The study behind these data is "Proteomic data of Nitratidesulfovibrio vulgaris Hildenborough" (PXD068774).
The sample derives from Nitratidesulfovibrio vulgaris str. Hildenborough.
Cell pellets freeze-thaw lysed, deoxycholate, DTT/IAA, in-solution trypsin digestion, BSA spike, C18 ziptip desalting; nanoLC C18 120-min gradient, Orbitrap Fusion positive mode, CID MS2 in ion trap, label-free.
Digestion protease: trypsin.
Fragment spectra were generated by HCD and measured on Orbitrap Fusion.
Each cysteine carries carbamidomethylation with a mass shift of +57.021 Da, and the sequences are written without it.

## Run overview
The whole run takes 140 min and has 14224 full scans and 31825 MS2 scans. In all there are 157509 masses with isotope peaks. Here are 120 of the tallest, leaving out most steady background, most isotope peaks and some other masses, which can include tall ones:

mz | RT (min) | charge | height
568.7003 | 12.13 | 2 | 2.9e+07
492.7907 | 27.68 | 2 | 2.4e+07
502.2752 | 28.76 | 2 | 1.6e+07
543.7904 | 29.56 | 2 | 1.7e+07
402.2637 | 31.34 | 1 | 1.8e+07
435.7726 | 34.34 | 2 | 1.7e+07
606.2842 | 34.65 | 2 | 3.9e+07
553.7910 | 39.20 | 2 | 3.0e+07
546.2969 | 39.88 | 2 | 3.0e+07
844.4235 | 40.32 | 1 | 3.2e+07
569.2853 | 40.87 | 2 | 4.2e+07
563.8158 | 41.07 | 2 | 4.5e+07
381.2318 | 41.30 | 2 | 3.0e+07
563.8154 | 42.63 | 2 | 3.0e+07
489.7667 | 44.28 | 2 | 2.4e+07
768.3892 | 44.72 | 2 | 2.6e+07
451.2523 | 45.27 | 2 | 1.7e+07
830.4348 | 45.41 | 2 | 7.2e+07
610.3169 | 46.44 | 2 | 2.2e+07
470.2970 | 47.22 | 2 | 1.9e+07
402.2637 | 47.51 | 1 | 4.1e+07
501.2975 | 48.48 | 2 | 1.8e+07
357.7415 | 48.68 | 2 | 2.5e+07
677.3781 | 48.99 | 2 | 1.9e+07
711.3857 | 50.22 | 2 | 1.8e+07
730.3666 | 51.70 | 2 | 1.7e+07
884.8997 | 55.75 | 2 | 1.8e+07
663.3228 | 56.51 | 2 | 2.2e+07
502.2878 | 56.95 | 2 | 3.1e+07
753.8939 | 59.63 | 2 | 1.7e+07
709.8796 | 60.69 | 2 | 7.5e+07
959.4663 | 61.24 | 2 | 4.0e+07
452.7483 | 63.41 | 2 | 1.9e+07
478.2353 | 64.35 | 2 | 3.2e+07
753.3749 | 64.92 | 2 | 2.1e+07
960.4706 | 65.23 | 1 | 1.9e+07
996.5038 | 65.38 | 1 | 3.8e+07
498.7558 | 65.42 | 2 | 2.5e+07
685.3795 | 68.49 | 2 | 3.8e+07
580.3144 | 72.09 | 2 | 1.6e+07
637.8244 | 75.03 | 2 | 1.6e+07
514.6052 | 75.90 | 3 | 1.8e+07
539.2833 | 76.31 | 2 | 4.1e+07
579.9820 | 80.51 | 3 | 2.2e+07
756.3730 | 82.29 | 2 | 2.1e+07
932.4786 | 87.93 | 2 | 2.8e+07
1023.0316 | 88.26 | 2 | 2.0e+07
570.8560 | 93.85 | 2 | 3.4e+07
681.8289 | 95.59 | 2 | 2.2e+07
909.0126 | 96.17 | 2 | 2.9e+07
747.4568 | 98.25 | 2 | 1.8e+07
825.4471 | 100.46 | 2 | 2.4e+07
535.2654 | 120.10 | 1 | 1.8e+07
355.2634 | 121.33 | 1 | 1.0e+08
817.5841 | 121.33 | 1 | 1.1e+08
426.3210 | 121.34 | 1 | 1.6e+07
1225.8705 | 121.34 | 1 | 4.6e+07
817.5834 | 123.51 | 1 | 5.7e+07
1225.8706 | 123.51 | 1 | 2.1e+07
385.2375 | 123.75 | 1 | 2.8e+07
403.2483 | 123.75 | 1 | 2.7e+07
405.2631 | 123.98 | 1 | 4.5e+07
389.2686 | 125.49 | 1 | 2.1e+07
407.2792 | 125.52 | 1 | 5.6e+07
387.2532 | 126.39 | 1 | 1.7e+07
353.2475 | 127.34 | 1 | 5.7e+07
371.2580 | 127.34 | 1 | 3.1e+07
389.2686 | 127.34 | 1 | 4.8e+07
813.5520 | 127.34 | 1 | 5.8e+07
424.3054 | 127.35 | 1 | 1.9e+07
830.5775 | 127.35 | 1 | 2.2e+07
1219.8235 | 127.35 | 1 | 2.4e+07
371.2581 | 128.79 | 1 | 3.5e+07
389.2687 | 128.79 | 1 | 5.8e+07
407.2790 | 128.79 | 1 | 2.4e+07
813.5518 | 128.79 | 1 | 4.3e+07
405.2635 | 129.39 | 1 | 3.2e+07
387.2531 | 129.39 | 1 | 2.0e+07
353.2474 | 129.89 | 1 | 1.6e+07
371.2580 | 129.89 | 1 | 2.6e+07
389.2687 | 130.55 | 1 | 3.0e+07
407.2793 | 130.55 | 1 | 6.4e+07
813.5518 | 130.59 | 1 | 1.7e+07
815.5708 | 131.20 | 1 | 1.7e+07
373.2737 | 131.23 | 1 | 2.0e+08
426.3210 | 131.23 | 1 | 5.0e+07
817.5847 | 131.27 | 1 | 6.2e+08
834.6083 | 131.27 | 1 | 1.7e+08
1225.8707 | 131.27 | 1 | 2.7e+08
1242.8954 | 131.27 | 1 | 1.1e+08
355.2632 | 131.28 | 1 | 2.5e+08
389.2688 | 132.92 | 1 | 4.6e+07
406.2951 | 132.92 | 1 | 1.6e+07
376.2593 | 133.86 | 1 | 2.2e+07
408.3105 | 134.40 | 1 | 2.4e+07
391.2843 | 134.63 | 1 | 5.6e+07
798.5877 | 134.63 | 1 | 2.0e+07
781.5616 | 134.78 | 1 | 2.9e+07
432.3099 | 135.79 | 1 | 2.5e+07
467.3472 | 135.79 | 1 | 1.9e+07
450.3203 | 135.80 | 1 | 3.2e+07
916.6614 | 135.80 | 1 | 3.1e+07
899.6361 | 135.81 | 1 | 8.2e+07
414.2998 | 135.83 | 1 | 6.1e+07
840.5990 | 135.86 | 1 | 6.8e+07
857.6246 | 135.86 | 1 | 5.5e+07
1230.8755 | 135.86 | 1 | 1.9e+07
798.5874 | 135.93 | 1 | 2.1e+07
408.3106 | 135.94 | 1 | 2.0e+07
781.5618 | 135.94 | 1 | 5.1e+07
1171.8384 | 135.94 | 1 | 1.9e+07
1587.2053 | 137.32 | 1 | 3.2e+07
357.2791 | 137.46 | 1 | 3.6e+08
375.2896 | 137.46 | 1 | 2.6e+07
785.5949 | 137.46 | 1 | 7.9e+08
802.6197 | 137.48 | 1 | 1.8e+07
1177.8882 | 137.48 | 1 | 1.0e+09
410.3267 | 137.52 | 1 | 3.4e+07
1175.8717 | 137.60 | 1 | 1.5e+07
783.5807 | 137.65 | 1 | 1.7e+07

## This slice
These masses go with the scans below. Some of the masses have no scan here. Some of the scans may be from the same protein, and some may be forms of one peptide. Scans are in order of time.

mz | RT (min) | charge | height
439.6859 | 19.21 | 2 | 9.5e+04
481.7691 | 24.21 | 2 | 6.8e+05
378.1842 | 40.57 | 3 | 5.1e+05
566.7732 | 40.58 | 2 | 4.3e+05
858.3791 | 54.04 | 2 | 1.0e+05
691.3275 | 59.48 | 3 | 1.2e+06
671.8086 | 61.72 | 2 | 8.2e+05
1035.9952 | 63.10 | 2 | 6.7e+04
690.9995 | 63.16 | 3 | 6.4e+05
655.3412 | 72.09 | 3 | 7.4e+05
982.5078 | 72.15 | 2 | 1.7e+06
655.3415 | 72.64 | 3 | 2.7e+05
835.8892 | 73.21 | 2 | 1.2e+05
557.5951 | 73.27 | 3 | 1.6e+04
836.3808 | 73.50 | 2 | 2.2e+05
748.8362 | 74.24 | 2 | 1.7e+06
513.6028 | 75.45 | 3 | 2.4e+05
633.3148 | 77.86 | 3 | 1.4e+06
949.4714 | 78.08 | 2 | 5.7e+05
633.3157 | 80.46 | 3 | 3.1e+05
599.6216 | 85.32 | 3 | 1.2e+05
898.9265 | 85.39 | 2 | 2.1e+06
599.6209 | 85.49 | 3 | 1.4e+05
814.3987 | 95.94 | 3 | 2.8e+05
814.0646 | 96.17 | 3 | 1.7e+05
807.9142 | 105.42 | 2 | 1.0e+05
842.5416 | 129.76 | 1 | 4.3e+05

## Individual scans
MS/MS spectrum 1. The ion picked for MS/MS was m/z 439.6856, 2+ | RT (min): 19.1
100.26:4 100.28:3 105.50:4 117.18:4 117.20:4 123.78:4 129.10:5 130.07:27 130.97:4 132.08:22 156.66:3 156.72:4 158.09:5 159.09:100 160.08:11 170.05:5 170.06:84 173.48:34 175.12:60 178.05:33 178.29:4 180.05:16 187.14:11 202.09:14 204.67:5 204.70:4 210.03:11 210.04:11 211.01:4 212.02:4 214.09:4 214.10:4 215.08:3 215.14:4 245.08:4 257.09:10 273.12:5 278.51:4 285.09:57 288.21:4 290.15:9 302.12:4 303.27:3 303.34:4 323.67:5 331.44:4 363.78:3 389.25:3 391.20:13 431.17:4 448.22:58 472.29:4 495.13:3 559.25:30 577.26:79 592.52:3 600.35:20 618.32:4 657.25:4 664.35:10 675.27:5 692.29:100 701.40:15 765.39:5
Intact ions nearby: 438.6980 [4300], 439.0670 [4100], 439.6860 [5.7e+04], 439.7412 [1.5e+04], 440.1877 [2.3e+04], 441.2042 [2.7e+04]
Putative peptide: WDEGTDR
Conf.: almost certain
Interpreted peaks: 175.12 [y(1)]; 290.15 [y(2)]; 391.20 [y(3)]; 448.22 [y(4)]; 577.26 [y(5)]; 692.29 [y(6)]; 302.12 [b(2)]; 158.09 [y(1)-NH3]; 273.12 [y(2)-NH3]; 559.25 [y(5)-H2O]; 675.27 [y(6)-NH3]; 431.17 [prec-NH3^2+]; 245.08 [int. DE]; 159.09 [immonium W]

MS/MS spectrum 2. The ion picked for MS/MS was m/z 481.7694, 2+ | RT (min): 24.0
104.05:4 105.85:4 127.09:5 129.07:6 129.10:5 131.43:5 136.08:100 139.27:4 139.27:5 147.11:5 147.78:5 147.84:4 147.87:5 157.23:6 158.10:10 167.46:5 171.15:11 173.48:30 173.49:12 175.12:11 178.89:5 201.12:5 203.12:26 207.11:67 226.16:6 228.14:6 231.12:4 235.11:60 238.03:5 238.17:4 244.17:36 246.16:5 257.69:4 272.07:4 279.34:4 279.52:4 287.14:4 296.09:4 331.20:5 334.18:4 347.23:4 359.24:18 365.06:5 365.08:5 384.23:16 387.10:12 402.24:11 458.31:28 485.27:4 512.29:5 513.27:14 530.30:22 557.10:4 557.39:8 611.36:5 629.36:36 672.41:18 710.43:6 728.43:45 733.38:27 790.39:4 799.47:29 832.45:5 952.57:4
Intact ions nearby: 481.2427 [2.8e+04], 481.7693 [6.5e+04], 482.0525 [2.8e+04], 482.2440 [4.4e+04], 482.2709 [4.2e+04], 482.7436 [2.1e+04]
Putative peptide: YAVVQGTPK
Conf.: almost certain
Interpreted peaks: 147.11 [y(1)]; 244.17 [y(2)]; 402.24 [y(4)]; 530.30 [y(5)]; 629.36 [y(6)]; 728.43 [y(7)]; 799.47 [y(8)]; 235.11 [b(2)]; 334.18 [b(3)]; 129.10 [y(1)-H2O]; 226.16 [y(2)-H2O]; 384.23 [y(4)-H2O]; 512.29 [y(5)-H2O]; 513.27 [y(5)-NH3]; 611.36 [y(6)-H2O]; 710.43 [y(7)-H2O]; 207.11 [a(2)]; 228.14 [int. VQ]; 287.14 [int. QGT]; 136.08 [immonium Y]

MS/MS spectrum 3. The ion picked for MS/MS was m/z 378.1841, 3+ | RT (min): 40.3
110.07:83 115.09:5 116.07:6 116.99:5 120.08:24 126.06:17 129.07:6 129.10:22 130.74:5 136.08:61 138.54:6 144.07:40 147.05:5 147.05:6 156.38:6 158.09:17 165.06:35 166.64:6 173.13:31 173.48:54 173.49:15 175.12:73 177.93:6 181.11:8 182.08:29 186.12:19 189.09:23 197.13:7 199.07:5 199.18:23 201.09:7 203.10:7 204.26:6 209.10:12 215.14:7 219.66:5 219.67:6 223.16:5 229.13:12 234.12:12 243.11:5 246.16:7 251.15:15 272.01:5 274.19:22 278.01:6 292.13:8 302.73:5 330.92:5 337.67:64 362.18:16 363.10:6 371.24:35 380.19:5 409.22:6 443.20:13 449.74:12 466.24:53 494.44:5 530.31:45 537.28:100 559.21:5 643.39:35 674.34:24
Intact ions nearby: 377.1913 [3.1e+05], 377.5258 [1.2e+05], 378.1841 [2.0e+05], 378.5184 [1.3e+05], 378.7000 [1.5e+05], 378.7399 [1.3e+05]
Putative peptide: DTELHAGYAR
Conf.: almost certain
Interpreted peaks: 175.12 [y(1)]; 246.16 [y(2)]; 409.22 [y(3)]; 466.24 [y(4)]; 537.28 [y(5)]; 674.34 [y(6)]; 337.67 [y(6)^2+]; 158.09 [y(1)-NH3]; 229.13 [y(2)-NH3]; 449.74 [y(8)-H2O^2+]; 199.07 [b(2)-H2O]; 189.09 [a(2)]; 129.07 [int. AG]; 181.11 [int. HA-CO]; 209.10 [int. HA]; 223.16 [int. LH-CO]; 251.15 [int. LH]; 292.13 [int. AGY]; 362.18 [int. ELH-H2O]; 380.19 [int. ELH]; 110.07 [immonium H]; 136.08 [immonium Y]

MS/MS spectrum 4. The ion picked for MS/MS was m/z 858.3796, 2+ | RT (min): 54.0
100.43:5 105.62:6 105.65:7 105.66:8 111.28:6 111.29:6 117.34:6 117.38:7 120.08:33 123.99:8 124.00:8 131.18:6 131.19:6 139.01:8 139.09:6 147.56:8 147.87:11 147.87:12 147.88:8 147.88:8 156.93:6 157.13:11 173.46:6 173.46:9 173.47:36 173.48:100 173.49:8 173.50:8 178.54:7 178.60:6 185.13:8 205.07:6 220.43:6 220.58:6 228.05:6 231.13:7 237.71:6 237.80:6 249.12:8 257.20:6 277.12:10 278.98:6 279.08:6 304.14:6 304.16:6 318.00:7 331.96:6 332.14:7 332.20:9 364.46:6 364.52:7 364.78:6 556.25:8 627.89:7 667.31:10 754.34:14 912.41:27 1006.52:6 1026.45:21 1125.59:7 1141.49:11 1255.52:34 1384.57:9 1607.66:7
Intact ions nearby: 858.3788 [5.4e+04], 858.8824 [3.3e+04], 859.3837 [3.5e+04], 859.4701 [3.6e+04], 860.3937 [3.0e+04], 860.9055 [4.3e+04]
Putative peptide: ALFENDNGTSSEFER
Conf.: almost certain
Interpreted peaks: 304.16 [y(2)]; 667.31 [y(5)]; 754.34 [y(6)]; 912.41 [y(8)]; 1026.45 [y(9)]; 1141.49 [y(10)]; 1255.52 [y(11)]; 1384.57 [y(12)]; 185.13 [b(2)]; 332.20 [b(3)]; 157.13 [a(2)]; 120.08 [immonium F]

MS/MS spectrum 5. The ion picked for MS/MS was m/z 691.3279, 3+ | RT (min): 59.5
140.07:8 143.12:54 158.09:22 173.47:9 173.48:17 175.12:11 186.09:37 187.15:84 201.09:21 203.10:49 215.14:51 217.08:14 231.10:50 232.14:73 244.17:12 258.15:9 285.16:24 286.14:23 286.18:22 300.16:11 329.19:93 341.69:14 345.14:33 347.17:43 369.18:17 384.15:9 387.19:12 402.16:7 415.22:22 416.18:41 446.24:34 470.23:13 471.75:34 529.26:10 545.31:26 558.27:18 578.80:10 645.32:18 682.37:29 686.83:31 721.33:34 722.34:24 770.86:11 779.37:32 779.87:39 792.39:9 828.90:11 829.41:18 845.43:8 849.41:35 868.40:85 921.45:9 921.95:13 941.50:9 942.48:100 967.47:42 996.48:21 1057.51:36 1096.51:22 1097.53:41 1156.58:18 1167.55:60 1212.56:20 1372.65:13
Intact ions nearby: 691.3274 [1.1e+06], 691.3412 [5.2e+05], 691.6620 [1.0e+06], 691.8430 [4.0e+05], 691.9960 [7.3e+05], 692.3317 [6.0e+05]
Putative peptide: TENAVNASEVDPYHVVN[+0.9840]GR
Conf.: almost certain
Interpreted peaks: 175.12 [y(1)]; 232.14 [y(2)]; 347.17 [y(3)]; 446.24 [y(4)]; 545.31 [y(5)]; 682.37 [y(6)]; 341.69 [y(6)^2+]; 845.43 [y(7)]; 942.48 [y(8)]; 471.75 [y(8)^2+]; 1057.51 [y(9)]; 529.26 [y(9)^2+]; 1156.58 [y(10)]; 578.80 [y(10)^2+]; 1372.65 [y(12)]; 686.83 [y(12)^2+]; 722.34 [y(13)^2+]; 779.37 [y(14)^2+]; 828.90 [y(15)^2+]; 921.45 [y(17)^2+]; 231.10 [b(2)]; 345.14 [b(3)]; 416.18 [b(4)]; 158.09 [y(1)-NH3]; 770.86 [y(14)-NH3^2+]; 203.10 [a(2)]; 186.09 [int. NA]; 217.08 [int. SE]; 285.16 [int. NAV]; 387.19 [int. ASEV]; 402.16 [int. NASE]; 779.87 [y(14)^2+ isotope]; 829.41 [y(15)^2+ isotope]; 921.95 [y(17)^2+ isotope]

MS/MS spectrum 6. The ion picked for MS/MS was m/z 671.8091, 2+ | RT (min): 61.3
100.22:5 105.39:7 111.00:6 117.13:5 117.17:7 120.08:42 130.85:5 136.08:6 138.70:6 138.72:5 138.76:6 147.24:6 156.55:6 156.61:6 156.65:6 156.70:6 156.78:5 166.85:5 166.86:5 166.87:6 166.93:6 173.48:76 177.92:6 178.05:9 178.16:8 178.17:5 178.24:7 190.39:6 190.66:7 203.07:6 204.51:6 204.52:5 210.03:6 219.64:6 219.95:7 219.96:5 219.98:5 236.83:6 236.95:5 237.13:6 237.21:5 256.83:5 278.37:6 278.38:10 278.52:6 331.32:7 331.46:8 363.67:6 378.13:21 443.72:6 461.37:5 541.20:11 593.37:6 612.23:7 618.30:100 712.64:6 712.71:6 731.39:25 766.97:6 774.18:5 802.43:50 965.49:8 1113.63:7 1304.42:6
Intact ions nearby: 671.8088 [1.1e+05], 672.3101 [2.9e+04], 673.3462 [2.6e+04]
Putative peptide: DDFYAIPSAGMR
Conf.: highly likely
Interpreted peaks: 618.30 [y(6)]; 731.39 [y(7)]; 802.43 [y(8)]; 965.49 [y(9)]; 378.13 [b(3)]; 541.20 [b(4)]; 612.23 [b(5)]; 203.07 [a(2)]; 120.08 [immonium F]; 136.08 [immonium Y]

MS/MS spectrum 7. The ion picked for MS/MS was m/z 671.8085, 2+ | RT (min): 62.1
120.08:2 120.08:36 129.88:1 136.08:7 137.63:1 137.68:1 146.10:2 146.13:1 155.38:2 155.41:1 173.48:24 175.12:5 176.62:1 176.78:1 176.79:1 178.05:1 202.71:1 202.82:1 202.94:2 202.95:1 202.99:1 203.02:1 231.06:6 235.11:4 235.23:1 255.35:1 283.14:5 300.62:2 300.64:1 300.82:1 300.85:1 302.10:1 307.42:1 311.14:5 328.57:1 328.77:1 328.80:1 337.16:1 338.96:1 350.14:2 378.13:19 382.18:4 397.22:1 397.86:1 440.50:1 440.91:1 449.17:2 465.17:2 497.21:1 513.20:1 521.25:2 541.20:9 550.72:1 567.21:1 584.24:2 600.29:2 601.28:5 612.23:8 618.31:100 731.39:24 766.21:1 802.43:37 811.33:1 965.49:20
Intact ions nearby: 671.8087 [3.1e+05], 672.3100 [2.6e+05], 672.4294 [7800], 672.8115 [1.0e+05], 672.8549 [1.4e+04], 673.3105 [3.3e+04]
Same precursor as scan 6. Shared peaks include scan 6's b(3), b(4), b(5), y(6), y(7), y(8) and y(9).
Putative peptide: DDFYAIPSAGMR
Conf.: almost certain
Interpreted peaks: 175.12 [y(1)]; 521.25 [y(5)]; 618.31 [y(6)]; 731.39 [y(7)]; 802.43 [y(8)]; 965.49 [y(9)]; 231.06 [b(2)]; 378.13 [b(3)]; 541.20 [b(4)]; 612.23 [b(5)]; 600.29 [y(6)-H2O]; 601.28 [y(6)-NH3]; 350.14 [a(3)]; 513.20 [a(4)]; 584.24 [a(5)]; 235.11 [int. YA]; 283.14 [int. FY-CO]; 311.14 [int. FY]; 382.18 [int. FYA]; 497.21 [int. DFYA]; 120.08 [immonium F]; 136.08 [immonium Y]

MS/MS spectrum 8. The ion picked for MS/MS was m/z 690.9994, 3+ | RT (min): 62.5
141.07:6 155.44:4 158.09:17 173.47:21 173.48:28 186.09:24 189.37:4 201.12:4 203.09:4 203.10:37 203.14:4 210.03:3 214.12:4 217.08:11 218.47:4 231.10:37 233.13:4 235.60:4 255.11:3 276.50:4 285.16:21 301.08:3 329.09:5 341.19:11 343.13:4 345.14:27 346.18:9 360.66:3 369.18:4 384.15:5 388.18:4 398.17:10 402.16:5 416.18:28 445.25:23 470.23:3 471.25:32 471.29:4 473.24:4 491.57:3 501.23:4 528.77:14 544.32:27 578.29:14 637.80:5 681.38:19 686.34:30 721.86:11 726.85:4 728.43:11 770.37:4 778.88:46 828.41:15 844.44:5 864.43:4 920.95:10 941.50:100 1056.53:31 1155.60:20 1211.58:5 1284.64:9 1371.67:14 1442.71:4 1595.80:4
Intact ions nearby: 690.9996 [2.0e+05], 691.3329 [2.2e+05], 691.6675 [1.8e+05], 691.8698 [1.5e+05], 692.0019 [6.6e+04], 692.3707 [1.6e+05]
Against scan 5, this peptide measures about 0.99 Da lighter. The peaks in common include scan 5's b(2), b(3) and b(4). Shifted by that mass, divided by the ion's charge: scan 5's y(3) to 346.18, y(4) to 445.25, y(5) to 544.32, y(6) to 681.38, y(6)^2+ to 341.19.
Putative peptide: TENAVNASEVDPYHVVNGR
Conf.: almost certain
Interpreted peaks: 346.18 [y(3)]; 445.25 [y(4)]; 544.32 [y(5)]; 681.38 [y(6)]; 341.19 [y(6)^2+]; 844.44 [y(7)]; 941.50 [y(8)]; 471.25 [y(8)^2+]; 1056.53 [y(9)]; 528.77 [y(9)^2+]; 1155.60 [y(10)]; 1284.64 [y(11)]; 1371.67 [y(12)]; 686.34 [y(12)^2+]; 1442.71 [y(13)]; 721.86 [y(13)^2+]; 778.88 [y(14)^2+]; 828.41 [y(15)^2+]; 920.95 [y(17)^2+]; 231.10 [b(2)]; 345.14 [b(3)]; 416.18 [b(4)]; 158.09 [y(1)-NH3]; 770.37 [y(14)-NH3^2+]; 398.17 [b(4)-H2O]; 203.10 [a(2)]; 388.18 [a(4)]; 186.09 [int. NA]; 214.12 [int. VN]; 217.08 [int. SE]; 285.16 [int. NAV]; 402.16 [int. NASE]

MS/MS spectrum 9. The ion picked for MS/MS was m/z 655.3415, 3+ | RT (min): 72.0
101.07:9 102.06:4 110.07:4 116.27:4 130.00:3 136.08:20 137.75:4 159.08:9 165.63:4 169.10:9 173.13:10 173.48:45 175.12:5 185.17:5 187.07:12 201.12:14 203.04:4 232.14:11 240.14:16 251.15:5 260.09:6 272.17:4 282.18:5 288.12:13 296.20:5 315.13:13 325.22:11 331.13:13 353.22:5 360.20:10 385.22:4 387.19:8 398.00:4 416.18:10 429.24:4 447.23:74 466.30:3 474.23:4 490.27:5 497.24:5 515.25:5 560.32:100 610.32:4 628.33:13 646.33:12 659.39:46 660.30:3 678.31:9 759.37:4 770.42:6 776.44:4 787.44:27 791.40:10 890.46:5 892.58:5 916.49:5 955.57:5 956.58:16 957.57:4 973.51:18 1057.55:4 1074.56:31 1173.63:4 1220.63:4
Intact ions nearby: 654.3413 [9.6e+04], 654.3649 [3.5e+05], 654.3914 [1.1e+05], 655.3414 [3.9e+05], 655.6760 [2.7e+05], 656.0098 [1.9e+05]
Putative peptide: LSLDAQYVTGEQVLSQGR
Conf.: almost certain
Interpreted peaks: 175.12 [y(1)]; 232.14 [y(2)]; 360.20 [y(3)]; 447.23 [y(4)]; 560.32 [y(5)]; 659.39 [y(6)]; 787.44 [y(7)]; 916.49 [y(8)]; 973.51 [y(9)]; 1074.56 [y(10)]; 1173.63 [y(11)]; 201.12 [b(2)]; 429.24 [b(4)]; 628.33 [b(6)]; 791.40 [b(7)]; 890.46 [b(8)]; 770.42 [y(7)-NH3]; 385.22 [y(7)-H2O^2+]; 296.20 [b(3)-H2O]; 610.32 [b(6)-H2O]; 173.13 [a(2)]; 159.08 [int. TG]; 187.07 [int. DA]; 288.12 [int. TGE]; 315.13 [int. DAQ]; 387.19 [int. SLDA]; 416.18 [int. TGEQ]; 101.07 [immonium Q]; 102.06 [immonium E]; 136.08 [immonium Y]

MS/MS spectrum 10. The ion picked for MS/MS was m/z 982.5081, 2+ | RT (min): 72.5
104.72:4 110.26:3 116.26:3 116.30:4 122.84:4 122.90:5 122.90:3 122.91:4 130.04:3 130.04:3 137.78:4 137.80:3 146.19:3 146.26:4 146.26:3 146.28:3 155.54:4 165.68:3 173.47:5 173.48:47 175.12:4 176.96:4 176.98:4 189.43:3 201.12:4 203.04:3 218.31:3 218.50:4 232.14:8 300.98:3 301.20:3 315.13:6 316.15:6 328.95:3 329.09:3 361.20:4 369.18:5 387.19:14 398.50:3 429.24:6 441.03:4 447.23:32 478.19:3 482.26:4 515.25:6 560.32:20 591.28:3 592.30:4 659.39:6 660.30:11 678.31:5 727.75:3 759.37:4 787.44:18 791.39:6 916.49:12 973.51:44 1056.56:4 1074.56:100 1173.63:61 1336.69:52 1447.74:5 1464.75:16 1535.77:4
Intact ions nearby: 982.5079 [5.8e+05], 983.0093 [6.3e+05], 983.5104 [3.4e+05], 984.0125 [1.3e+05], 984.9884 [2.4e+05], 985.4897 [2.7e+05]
The same neutral mass as scan 9, in a different charge state and at about the same time. The peaks in common include scan 9's y(4), y(5), y(6), y(7), y(8), y(9), y(10) and y(11).
Putative peptide: LSLDAQYVTGEQVLSQGR
Conf.: almost certain
Interpreted peaks: 175.12 [y(1)]; 232.14 [y(2)]; 447.23 [y(4)]; 560.32 [y(5)]; 659.39 [y(6)]; 787.44 [y(7)]; 916.49 [y(8)]; 973.51 [y(9)]; 1074.56 [y(10)]; 1173.63 [y(11)]; 1336.69 [y(12)]; 1464.75 [y(13)]; 201.12 [b(2)]; 429.24 [b(4)]; 791.39 [b(7)]; 1056.56 [y(10)-H2O]; 482.26 [b(5)-H2O]; 315.13 [int. DAQ]; 316.15 [int. SLD]; 387.19 [int. SLDA]; 478.19 [int. DAQY]

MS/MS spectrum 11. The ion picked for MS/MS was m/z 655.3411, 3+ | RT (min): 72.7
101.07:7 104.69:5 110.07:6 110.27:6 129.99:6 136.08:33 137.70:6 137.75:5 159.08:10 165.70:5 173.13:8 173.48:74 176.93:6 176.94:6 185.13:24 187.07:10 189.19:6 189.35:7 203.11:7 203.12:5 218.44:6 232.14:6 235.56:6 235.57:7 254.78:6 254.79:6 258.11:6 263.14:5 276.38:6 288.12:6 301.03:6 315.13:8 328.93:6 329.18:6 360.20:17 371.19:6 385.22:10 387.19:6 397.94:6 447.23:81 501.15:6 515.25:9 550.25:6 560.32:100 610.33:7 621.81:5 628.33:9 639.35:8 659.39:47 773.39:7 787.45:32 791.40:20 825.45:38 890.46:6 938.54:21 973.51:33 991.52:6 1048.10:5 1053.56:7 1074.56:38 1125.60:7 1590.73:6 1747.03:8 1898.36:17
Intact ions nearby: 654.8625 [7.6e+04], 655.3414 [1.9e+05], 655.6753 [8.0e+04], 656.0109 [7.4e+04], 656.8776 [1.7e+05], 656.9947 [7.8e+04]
The same neutral mass as scan 10, in a different charge state and at about the same time. The peaks in common include that scan's b(7), y(2), y(4), y(5), y(6), y(7), y(9) and y(10).
Putative peptide: LSLDAQYVTGEQVLSQGR
Conf.: almost certain
Interpreted peaks: 232.14 [y(2)]; 360.20 [y(3)]; 447.23 [y(4)]; 560.32 [y(5)]; 659.39 [y(6)]; 787.45 [y(7)]; 973.51 [y(9)]; 1074.56 [y(10)]; 628.33 [b(6)]; 791.40 [b(7)]; 890.46 [b(8)]; 991.52 [b(9)]; 385.22 [y(7)-H2O^2+]; 610.33 [b(6)-H2O]; 773.39 [b(7)-H2O]; 173.13 [a(2)]; 159.08 [int. TG]; 187.07 [int. DA]; 258.11 [int. EQ]; 263.14 [int. YV]; 288.12 [int. TGE]; 315.13 [int. DAQ]; 387.19 [int. SLDA]; 101.07 [immonium Q]; 136.08 [immonium Y]

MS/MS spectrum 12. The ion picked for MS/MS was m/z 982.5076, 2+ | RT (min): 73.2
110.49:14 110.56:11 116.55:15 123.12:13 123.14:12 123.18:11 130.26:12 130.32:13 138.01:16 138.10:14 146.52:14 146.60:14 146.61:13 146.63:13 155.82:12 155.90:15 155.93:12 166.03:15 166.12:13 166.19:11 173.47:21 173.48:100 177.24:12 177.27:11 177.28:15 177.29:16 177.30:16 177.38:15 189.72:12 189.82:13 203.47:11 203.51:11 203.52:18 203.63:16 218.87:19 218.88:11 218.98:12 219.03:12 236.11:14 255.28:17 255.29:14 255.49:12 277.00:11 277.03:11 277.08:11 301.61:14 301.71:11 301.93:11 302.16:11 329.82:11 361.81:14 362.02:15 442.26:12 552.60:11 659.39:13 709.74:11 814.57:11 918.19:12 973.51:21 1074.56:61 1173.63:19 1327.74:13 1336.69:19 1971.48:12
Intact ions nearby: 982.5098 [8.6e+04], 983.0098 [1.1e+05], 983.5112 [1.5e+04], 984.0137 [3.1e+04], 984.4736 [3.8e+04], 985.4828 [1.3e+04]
The same neutral mass as scan 11, in a different charge state and at about the same time. The peaks in common include that scan's y(6), y(9) and y(10).
Putative peptide: LSLDAQYVTGEQVLSQGR
Conf.: highly likely
Interpreted peaks: 659.39 [y(6)]; 973.51 [y(9)]; 1074.56 [y(10)]; 1173.63 [y(11)]; 1336.69 [y(12)]

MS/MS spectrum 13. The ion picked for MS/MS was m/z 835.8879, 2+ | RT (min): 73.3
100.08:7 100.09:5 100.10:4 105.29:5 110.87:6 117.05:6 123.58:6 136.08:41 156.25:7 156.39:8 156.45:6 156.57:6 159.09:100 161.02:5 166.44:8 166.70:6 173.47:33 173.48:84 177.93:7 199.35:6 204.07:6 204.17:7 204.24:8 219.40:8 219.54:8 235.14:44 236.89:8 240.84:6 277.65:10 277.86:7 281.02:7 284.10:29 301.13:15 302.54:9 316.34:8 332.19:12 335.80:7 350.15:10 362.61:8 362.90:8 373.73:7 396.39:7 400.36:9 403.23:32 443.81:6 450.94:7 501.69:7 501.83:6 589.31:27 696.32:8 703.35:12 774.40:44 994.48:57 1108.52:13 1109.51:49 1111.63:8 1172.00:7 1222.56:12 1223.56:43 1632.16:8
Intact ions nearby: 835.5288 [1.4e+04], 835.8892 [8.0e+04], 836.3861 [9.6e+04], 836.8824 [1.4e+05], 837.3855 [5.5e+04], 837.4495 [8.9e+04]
Putative peptide: VYWNNGYANWAGQK
Conf.: almost certain
Interpreted peaks: 332.19 [y(3)]; 403.23 [y(4)]; 589.31 [y(5)]; 703.35 [y(6)]; 774.40 [y(7)]; 994.48 [y(9)]; 1108.52 [y(10)]; 1222.56 [y(11)]; 696.32 [y(12)-NH3^2+]; 235.14 [a(2)]; 301.13 [int. WN]; 350.15 [int. YW]; 136.08 [immonium Y]; 159.09 [immonium W]

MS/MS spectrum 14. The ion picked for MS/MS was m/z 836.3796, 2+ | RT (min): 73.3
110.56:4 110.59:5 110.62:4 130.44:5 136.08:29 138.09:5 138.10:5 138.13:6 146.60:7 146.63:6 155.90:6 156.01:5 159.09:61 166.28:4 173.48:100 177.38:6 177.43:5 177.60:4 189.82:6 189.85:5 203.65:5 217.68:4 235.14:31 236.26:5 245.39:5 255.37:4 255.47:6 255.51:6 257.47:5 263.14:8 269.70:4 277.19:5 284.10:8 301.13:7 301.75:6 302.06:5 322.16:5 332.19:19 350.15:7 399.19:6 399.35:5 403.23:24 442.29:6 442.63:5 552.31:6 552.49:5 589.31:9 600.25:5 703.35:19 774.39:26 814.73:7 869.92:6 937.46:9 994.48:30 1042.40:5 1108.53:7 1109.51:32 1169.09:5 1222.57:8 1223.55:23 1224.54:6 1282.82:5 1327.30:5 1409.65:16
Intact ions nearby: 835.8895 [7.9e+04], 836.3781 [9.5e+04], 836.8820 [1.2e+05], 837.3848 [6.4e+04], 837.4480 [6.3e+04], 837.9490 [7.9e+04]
Against scan 13, the neutral mass is about 0.98 Da heavier. The peaks in common include scan 13's y(3), y(4), y(5), y(6), y(7) and y(9). Moved by the same mass: that scan's y(10) to 1109.51, y(11) to 1223.55.
Putative peptide: VYWNN[+0.9840]GYANWAGQK
Conf.: highly likely
Next best: VYWN[+0.9840]NGYANWAGQK - less likely
The site of the modification is ambiguous.
Interpreted peaks (first sequence): 332.19 [y(3)]; 403.23 [y(4)]; 589.31 [y(5)]; 703.35 [y(6)]; 774.39 [y(7)]; 937.46 [y(8)]; 994.48 [y(9)]; 1109.51 [y(10)]; 1223.55 [y(11)]; 263.14 [b(2)]; 235.14 [a(2)]; 301.13 [int. WN]; 322.16 [int. YW-CO]; 350.15 [int. YW]; 136.08 [immonium Y]; 159.09 [immonium W]

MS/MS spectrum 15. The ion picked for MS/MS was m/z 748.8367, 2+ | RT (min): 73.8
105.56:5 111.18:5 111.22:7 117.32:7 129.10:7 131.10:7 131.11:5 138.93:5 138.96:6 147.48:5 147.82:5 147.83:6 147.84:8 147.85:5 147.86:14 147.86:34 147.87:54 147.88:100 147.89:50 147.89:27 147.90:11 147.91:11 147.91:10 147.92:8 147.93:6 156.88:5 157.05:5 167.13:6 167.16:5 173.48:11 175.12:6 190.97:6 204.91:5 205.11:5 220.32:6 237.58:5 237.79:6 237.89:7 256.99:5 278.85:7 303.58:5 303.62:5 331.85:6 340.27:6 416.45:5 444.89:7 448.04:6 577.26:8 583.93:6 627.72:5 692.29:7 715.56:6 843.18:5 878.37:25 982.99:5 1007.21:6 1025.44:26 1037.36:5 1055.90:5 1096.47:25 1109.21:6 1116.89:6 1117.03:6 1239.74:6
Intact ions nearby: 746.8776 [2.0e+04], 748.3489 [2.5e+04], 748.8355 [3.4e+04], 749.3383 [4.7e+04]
Relative to scan 1, this peptide measures about 618.30 Da heavier. Shared peaks include that scan's y(1), y(5) and y(6).
Putative peptide: ADLTAFWDEGTDR
Conf.: highly likely
Interpreted peaks: 175.12 [y(1)]; 577.26 [y(5)]; 692.29 [y(6)]; 878.37 [y(7)]; 1025.44 [y(8)]; 1096.47 [y(9)]

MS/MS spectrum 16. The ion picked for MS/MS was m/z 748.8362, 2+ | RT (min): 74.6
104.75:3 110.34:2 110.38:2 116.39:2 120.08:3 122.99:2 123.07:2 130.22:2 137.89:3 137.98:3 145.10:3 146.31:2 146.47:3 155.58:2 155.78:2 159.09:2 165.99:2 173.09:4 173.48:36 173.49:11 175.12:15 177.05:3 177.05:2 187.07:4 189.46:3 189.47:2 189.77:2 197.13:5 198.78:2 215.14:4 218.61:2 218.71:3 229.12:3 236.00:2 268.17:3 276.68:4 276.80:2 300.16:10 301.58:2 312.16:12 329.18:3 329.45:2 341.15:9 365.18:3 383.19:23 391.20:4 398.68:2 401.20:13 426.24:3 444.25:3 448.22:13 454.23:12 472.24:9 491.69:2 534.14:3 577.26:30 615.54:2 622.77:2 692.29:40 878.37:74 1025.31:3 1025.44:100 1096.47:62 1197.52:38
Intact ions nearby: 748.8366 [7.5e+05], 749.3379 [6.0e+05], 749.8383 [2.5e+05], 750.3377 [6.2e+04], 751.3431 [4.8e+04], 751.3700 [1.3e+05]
The same precursor as scan 15. Shared peaks include scan 15's y(1), y(5), y(6), y(7), y(8) and y(9).
Putative peptide: ADLTAFWDEGTDR
Conf.: almost certain
Interpreted peaks: 175.12 [y(1)]; 391.20 [y(3)]; 448.22 [y(4)]; 577.26 [y(5)]; 692.29 [y(6)]; 878.37 [y(7)]; 1025.44 [y(8)]; 1096.47 [y(9)]; 1197.52 [y(10)]; 187.07 [b(2)]; 300.16 [b(3)]; 401.20 [b(4)]; 472.24 [b(5)]; 383.19 [b(4)-H2O]; 454.23 [b(5)-H2O]; 444.25 [a(5)]; 145.10 [int. TA-CO]; 173.09 [int. TA]; 197.13 [int. LT-H2O]; 215.14 [int. LT]; 229.12 [int. DL]; 120.08 [immonium F]; 159.09 [immonium W]

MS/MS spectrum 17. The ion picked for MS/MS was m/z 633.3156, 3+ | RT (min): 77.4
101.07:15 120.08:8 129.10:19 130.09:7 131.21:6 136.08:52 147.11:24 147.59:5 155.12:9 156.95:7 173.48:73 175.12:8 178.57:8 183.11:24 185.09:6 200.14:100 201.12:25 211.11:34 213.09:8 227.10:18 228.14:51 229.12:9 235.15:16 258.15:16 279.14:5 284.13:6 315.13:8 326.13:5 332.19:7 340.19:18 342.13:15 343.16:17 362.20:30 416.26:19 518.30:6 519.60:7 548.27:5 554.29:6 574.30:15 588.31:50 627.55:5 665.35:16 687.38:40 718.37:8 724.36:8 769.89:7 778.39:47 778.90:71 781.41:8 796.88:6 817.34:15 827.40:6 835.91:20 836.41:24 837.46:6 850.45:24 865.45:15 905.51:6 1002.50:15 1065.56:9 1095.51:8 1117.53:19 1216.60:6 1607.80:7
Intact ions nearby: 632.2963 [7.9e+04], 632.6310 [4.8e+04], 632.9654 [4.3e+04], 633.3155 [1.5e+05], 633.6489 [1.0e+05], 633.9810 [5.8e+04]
Putative peptide: NLDPELVDHFEAGVSQK
Conf.: almost certain
Interpreted peaks: 147.11 [y(1)]; 362.20 [y(3)]; 518.30 [y(5)]; 718.37 [y(7)]; 865.45 [y(8)]; 1002.50 [y(9)]; 1117.53 [y(10)]; 1216.60 [y(11)]; 665.35 [y(12)^2+]; 778.39 [y(14)^2+]; 835.91 [y(15)^2+]; 228.14 [b(2)]; 343.16 [b(3)]; 781.41 [b(7)]; 129.10 [y(1)-H2O]; 130.09 [y(1)-NH3]; 258.15 [y(2)-NH3]; 211.11 [b(2)-NH3]; 326.13 [b(3)-NH3]; 200.14 [a(2)]; 185.09 [int. DP-CO]; 213.09 [int. DP]; 227.10 [int. PE]; 340.19 [int. PEL]; 342.13 [int. DPE]; 554.29 [int. PELVD]; 101.07 [immonium Q]; 120.08 [immonium F]; 778.90 [y(14)^2+ isotope]; 836.41 [y(15)^2+ isotope]
Looks chimeric with: VEMSETGTVLYVGDGIAR, charge 3, m/z 632.98; its peaks: 175.12 [y(1)]; 229.12 [b(2)]; 416.26 [y(4)]; 588.31 [y(6)]; 687.38 [y(7)]; 850.45 [y(8)]

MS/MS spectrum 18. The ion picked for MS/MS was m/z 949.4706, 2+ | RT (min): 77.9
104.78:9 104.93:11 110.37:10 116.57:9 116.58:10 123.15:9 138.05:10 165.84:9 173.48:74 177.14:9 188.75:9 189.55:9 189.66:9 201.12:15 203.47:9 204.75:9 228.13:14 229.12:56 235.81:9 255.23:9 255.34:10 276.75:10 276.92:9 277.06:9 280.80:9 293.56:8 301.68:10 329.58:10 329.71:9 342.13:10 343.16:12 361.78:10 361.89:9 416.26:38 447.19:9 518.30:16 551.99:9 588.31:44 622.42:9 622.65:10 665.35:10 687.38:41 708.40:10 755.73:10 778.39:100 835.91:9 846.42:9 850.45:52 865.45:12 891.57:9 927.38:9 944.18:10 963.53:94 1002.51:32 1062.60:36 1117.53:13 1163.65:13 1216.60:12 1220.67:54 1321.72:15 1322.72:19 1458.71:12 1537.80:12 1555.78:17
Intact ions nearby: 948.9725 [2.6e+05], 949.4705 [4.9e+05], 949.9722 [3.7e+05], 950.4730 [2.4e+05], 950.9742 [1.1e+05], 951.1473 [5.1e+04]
Same neutral mass as scan 17, at another charge. Recurring here: scan 17's y(5), y(8), y(9), y(10), y(11), y(12)^2+, y(14)^2+ and y(15)^2+.
Putative peptide: NLDPELVDHFEAGVSQK
Conf.: almost certain
Interpreted peaks: 518.30 [y(5)]; 865.45 [y(8)]; 1002.51 [y(9)]; 1117.53 [y(10)]; 1216.60 [y(11)]; 665.35 [y(12)^2+]; 1458.71 [y(13)]; 1555.78 [y(14)]; 778.39 [y(14)^2+]; 835.91 [y(15)^2+]; 228.13 [b(2)]; 343.16 [b(3)]; 342.13 [int. DPE]
Looks chimeric with: VEMSETGTVLYVGDGIAR, charge 2, m/z 948.97; its peaks: 229.12 [b(2)]; 416.26 [y(4)]; 447.19 [b(4)]; 588.31 [y(6)]; 687.38 [y(7)]; 850.45 [y(8)]; 963.53 [y(9)]; 1062.60 [y(10)]; 1163.65 [y(11)]; 1220.67 [y(12)]; 1321.72 [y(13)]; 1537.80 [y(15)]

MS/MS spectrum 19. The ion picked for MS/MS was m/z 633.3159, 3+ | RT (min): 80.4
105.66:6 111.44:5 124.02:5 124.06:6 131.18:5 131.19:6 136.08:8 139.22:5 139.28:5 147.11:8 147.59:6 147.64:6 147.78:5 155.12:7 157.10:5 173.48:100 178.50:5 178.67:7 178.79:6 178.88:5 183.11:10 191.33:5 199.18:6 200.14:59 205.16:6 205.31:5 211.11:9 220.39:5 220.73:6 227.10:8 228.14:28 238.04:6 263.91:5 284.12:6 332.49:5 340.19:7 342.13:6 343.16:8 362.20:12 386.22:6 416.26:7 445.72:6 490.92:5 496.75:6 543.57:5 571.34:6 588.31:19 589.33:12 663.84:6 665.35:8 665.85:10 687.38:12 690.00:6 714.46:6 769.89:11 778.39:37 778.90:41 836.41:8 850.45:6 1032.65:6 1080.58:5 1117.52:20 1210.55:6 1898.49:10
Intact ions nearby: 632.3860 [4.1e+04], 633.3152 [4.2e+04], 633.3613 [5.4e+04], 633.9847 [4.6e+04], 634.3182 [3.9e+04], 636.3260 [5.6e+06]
The same neutral mass as scan 18, in a different charge state, but 3 min later. Shared peaks include that scan's b(2), b(3), y(10), y(12)^2+ and y(14)^2+.
Putative peptide: NLDPELVDHFEAGVSQK
Conf.: highly likely
Interpreted peaks: 147.11 [y(1)]; 362.20 [y(3)]; 589.33 [y(6)]; 1117.52 [y(10)]; 665.35 [y(12)^2+]; 778.39 [y(14)^2+]; 228.14 [b(2)]; 343.16 [b(3)]; 211.11 [b(2)-NH3]; 200.14 [a(2)]; 340.19 [int. PEL]; 342.13 [int. DPE]; 665.85 [y(12)^2+ isotope]; 778.90 [y(14)^2+ isotope]

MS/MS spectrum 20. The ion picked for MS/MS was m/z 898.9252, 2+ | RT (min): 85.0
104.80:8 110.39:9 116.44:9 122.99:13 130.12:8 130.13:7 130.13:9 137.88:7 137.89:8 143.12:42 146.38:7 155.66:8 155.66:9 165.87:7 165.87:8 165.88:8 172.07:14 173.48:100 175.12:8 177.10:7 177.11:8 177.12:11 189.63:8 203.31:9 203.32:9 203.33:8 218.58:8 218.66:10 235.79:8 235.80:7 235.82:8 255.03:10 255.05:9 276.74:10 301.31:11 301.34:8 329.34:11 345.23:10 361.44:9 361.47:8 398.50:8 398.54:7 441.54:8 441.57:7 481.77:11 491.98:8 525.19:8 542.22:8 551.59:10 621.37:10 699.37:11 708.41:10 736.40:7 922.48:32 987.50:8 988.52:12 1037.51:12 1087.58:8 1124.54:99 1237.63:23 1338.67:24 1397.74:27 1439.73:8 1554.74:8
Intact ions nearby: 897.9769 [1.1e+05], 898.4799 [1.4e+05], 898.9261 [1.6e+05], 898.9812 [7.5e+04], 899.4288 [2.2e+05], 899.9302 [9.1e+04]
Putative peptide: GNADTTISDWDLYGLR
Conf.: almost certain
Interpreted peaks: 175.12 [y(1)]; 345.23 [y(3)]; 621.37 [y(5)]; 736.40 [y(6)]; 922.48 [y(7)]; 1037.51 [y(8)]; 1124.54 [y(9)]; 1237.63 [y(10)]; 1338.67 [y(11)]; 1439.73 [y(12)]; 1554.74 [y(13)]; 172.07 [b(2)]; 542.22 [b(6)-H2O]

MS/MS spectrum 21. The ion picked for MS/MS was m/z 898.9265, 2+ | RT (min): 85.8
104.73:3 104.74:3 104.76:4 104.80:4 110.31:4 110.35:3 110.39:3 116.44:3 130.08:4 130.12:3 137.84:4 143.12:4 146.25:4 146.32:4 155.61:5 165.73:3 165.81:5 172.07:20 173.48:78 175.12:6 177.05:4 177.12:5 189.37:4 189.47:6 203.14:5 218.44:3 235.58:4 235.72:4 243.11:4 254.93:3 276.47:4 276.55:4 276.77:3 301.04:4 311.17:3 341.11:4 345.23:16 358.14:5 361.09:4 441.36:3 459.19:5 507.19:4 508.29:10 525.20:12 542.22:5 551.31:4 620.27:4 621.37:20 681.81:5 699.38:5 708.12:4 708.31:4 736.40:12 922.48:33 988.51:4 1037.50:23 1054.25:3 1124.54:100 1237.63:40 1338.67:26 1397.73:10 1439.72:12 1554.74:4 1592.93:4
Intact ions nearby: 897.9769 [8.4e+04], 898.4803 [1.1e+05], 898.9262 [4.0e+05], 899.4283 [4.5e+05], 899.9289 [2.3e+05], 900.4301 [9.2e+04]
Same precursor as scan 20. The peaks in common include scan 20's y(6), y(7), y(8), y(9), y(10), y(11), y(12) and y(13).
Putative peptide: GNADTTISDWDLYGLR
Conf.: almost certain
Interpreted peaks: 175.12 [y(1)]; 345.23 [y(3)]; 508.29 [y(4)]; 621.37 [y(5)]; 736.40 [y(6)]; 922.48 [y(7)]; 1037.50 [y(8)]; 1124.54 [y(9)]; 1237.63 [y(10)]; 1338.67 [y(11)]; 1439.72 [y(12)]; 1554.74 [y(13)]; 172.07 [b(2)]; 243.11 [b(3)]; 358.14 [b(4)]; 459.19 [b(5)]; 341.11 [b(4)-NH3]; 542.22 [b(6)-H2O]

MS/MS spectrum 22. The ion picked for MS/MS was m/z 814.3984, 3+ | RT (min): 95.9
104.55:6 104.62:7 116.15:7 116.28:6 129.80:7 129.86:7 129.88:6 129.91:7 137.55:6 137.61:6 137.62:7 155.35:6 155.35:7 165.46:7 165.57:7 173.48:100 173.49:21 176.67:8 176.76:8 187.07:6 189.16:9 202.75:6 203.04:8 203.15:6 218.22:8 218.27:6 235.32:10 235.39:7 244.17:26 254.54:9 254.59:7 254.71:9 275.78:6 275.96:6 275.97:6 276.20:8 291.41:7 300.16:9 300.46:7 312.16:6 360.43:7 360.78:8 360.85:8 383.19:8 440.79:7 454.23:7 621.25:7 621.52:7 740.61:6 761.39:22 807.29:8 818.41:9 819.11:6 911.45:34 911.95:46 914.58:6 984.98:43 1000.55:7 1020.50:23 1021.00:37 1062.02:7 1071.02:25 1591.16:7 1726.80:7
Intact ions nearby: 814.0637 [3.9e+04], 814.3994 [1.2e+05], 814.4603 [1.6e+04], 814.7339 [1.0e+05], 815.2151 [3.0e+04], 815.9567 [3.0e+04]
Putative peptide: ADLTAFWDEGTDRYAVVQGTPK isolated at M+1
Conf.: highly likely
Interpreted peaks: 244.17 [y(2)]; 818.41 [y(15)^2+]; 911.45 [y(16)^2+]; 984.98 [y(17)^2+]; 1020.50 [y(18)^2+]; 1071.02 [y(19)^2+]; 187.07 [b(2)]; 300.16 [b(3)]; 1062.02 [y(19)-H2O^2+]; 383.19 [b(4)-H2O]; 454.23 [b(5)-H2O]; 911.95 [y(16)^2+ isotope]; 1021.00 [y(18)^2+ isotope]

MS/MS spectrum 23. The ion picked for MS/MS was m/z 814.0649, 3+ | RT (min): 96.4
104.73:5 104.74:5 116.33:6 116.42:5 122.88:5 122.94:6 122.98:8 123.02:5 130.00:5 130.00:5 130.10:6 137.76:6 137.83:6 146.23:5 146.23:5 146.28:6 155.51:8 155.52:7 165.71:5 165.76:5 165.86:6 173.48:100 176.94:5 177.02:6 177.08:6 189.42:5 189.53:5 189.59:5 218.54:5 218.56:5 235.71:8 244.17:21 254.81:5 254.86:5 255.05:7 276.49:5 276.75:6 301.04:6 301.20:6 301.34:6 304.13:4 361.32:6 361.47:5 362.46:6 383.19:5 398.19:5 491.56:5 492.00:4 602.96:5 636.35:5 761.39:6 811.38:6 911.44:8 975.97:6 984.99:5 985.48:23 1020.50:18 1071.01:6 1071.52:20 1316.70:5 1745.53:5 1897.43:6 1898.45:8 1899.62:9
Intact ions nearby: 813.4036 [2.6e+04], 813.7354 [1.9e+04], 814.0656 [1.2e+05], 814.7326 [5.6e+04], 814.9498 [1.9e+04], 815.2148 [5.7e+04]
Putative peptide: ADLTAFWDEGTDRYAVVQGTPK
Conf.: about even
Interpreted peaks: 244.17 [y(2)]; 911.44 [y(16)^2+]; 984.99 [y(17)^2+]; 1020.50 [y(18)^2+]; 1071.01 [y(19)^2+]; 1316.70 [y(12)-H2O]; 975.97 [y(17)-H2O^2+]; 383.19 [b(4)-H2O]

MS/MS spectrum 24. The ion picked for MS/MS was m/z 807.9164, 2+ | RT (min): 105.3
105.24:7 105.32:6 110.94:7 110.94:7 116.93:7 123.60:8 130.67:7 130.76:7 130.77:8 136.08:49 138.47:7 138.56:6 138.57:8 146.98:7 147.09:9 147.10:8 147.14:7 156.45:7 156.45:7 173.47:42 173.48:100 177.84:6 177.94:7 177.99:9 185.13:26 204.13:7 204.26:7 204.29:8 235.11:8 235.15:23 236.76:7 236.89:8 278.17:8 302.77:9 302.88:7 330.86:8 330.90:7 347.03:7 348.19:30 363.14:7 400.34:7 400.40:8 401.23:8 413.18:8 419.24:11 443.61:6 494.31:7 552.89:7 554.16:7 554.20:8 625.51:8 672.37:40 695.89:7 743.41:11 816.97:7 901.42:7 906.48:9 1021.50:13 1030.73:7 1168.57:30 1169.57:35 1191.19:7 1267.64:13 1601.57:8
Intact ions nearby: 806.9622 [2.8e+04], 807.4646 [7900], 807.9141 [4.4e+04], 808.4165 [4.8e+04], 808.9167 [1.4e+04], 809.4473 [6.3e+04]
Putative peptide: IAYVFDYAPWEIK
Conf.: almost certain
Interpreted peaks: 672.37 [y(5)]; 743.41 [y(6)]; 906.48 [y(7)]; 1021.50 [y(8)]; 1168.57 [y(9)]; 1267.64 [y(10)]; 185.13 [b(2)]; 348.19 [b(3)]; 413.18 [int. PWE]; 136.08 [immonium Y]; 1169.57 [y(9) isotope]

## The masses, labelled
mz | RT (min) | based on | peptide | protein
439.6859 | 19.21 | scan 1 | WDEGTDR | TonB-dependent receptor (Q72FW3)
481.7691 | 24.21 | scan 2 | YAVVQGTPK | TonB-dependent receptor (Q72FW3)
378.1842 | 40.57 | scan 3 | DTELHAGYAR | TonB-dependent receptor (Q72FW3)
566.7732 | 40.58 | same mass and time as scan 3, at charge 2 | DTELHAGYAR | TonB-dependent receptor (Q72FW3)
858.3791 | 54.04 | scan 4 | ALFENDNGTSSEFER | TonB-dependent receptor (Q72FW3)
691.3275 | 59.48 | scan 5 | TENAVNASEVDPYHVVN[+0.9840]GR | TonB-dependent receptor (Q72FW3)
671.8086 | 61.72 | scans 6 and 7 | DDFYAIPSAGMR | TonB-dependent receptor (Q72FW3)
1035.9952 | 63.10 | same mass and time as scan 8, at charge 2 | TENAVNASEVDPYHVVNGR | TonB-dependent receptor (Q72FW3)
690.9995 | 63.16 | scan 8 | TENAVNASEVDPYHVVNGR | TonB-dependent receptor (Q72FW3)
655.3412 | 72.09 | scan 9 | LSLDAQYVTGEQVLSQGR | TonB-dependent receptor (Q72FW3)
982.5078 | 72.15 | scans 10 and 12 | LSLDAQYVTGEQVLSQGR | TonB-dependent receptor (Q72FW3)
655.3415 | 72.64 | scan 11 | LSLDAQYVTGEQVLSQGR | TonB-dependent receptor (Q72FW3)
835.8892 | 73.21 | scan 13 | VYWNNGYANWAGQK | TonB-dependent receptor (Q72FW3)
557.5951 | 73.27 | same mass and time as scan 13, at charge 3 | VYWNNGYANWAGQK | TonB-dependent receptor (Q72FW3)
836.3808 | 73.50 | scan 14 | VYWNN[+0.9840]GYANWAGQK (site uncertain) | TonB-dependent receptor (Q72FW3)
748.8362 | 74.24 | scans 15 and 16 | ADLTAFWDEGTDR | TonB-dependent receptor (Q72FW3)
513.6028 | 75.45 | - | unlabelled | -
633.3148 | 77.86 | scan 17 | NLDPELVDHFEAGVSQK | TonB-dependent receptor (Q72FW3)
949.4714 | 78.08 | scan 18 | NLDPELVDHFEAGVSQK | TonB-dependent receptor (Q72FW3)
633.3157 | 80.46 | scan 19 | NLDPELVDHFEAGVSQK | TonB-dependent receptor (Q72FW3)
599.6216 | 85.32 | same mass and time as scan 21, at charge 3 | GNADTTISDWDLYGLR | TonB-dependent receptor (Q72FW3)
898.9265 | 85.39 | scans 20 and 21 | GNADTTISDWDLYGLR | TonB-dependent receptor (Q72FW3)
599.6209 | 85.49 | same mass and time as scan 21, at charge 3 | GNADTTISDWDLYGLR | TonB-dependent receptor (Q72FW3)
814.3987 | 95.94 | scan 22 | ADLTAFWDEGTDRYAVVQGTPK isolated at M+1 | TonB-dependent receptor (Q72FW3)
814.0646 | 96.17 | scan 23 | ADLTAFWDEGTDRYAVVQGTPK (uncertain) | TonB-dependent receptor (Q72FW3), if the peptide is right
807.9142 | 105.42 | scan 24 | IAYVFDYAPWEIK | TonB-dependent receptor (Q72FW3)
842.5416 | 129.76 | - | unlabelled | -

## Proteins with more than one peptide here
- Scans 1, 2, 3, 4, 5, 6, 7, 8, 9, 10, 11, 12, 13, 14, 15, 16, 17, 18, 19, 20, 21, 22 and 24: 13 peptides of TonB-dependent receptor (DVU_0100, Q72FW3). These scans cover residues 293-322, 348-362, 382-393, 416-425, 456-472, 479-500 and 563-612 of its 649 residues. Scan 23 may belong here too.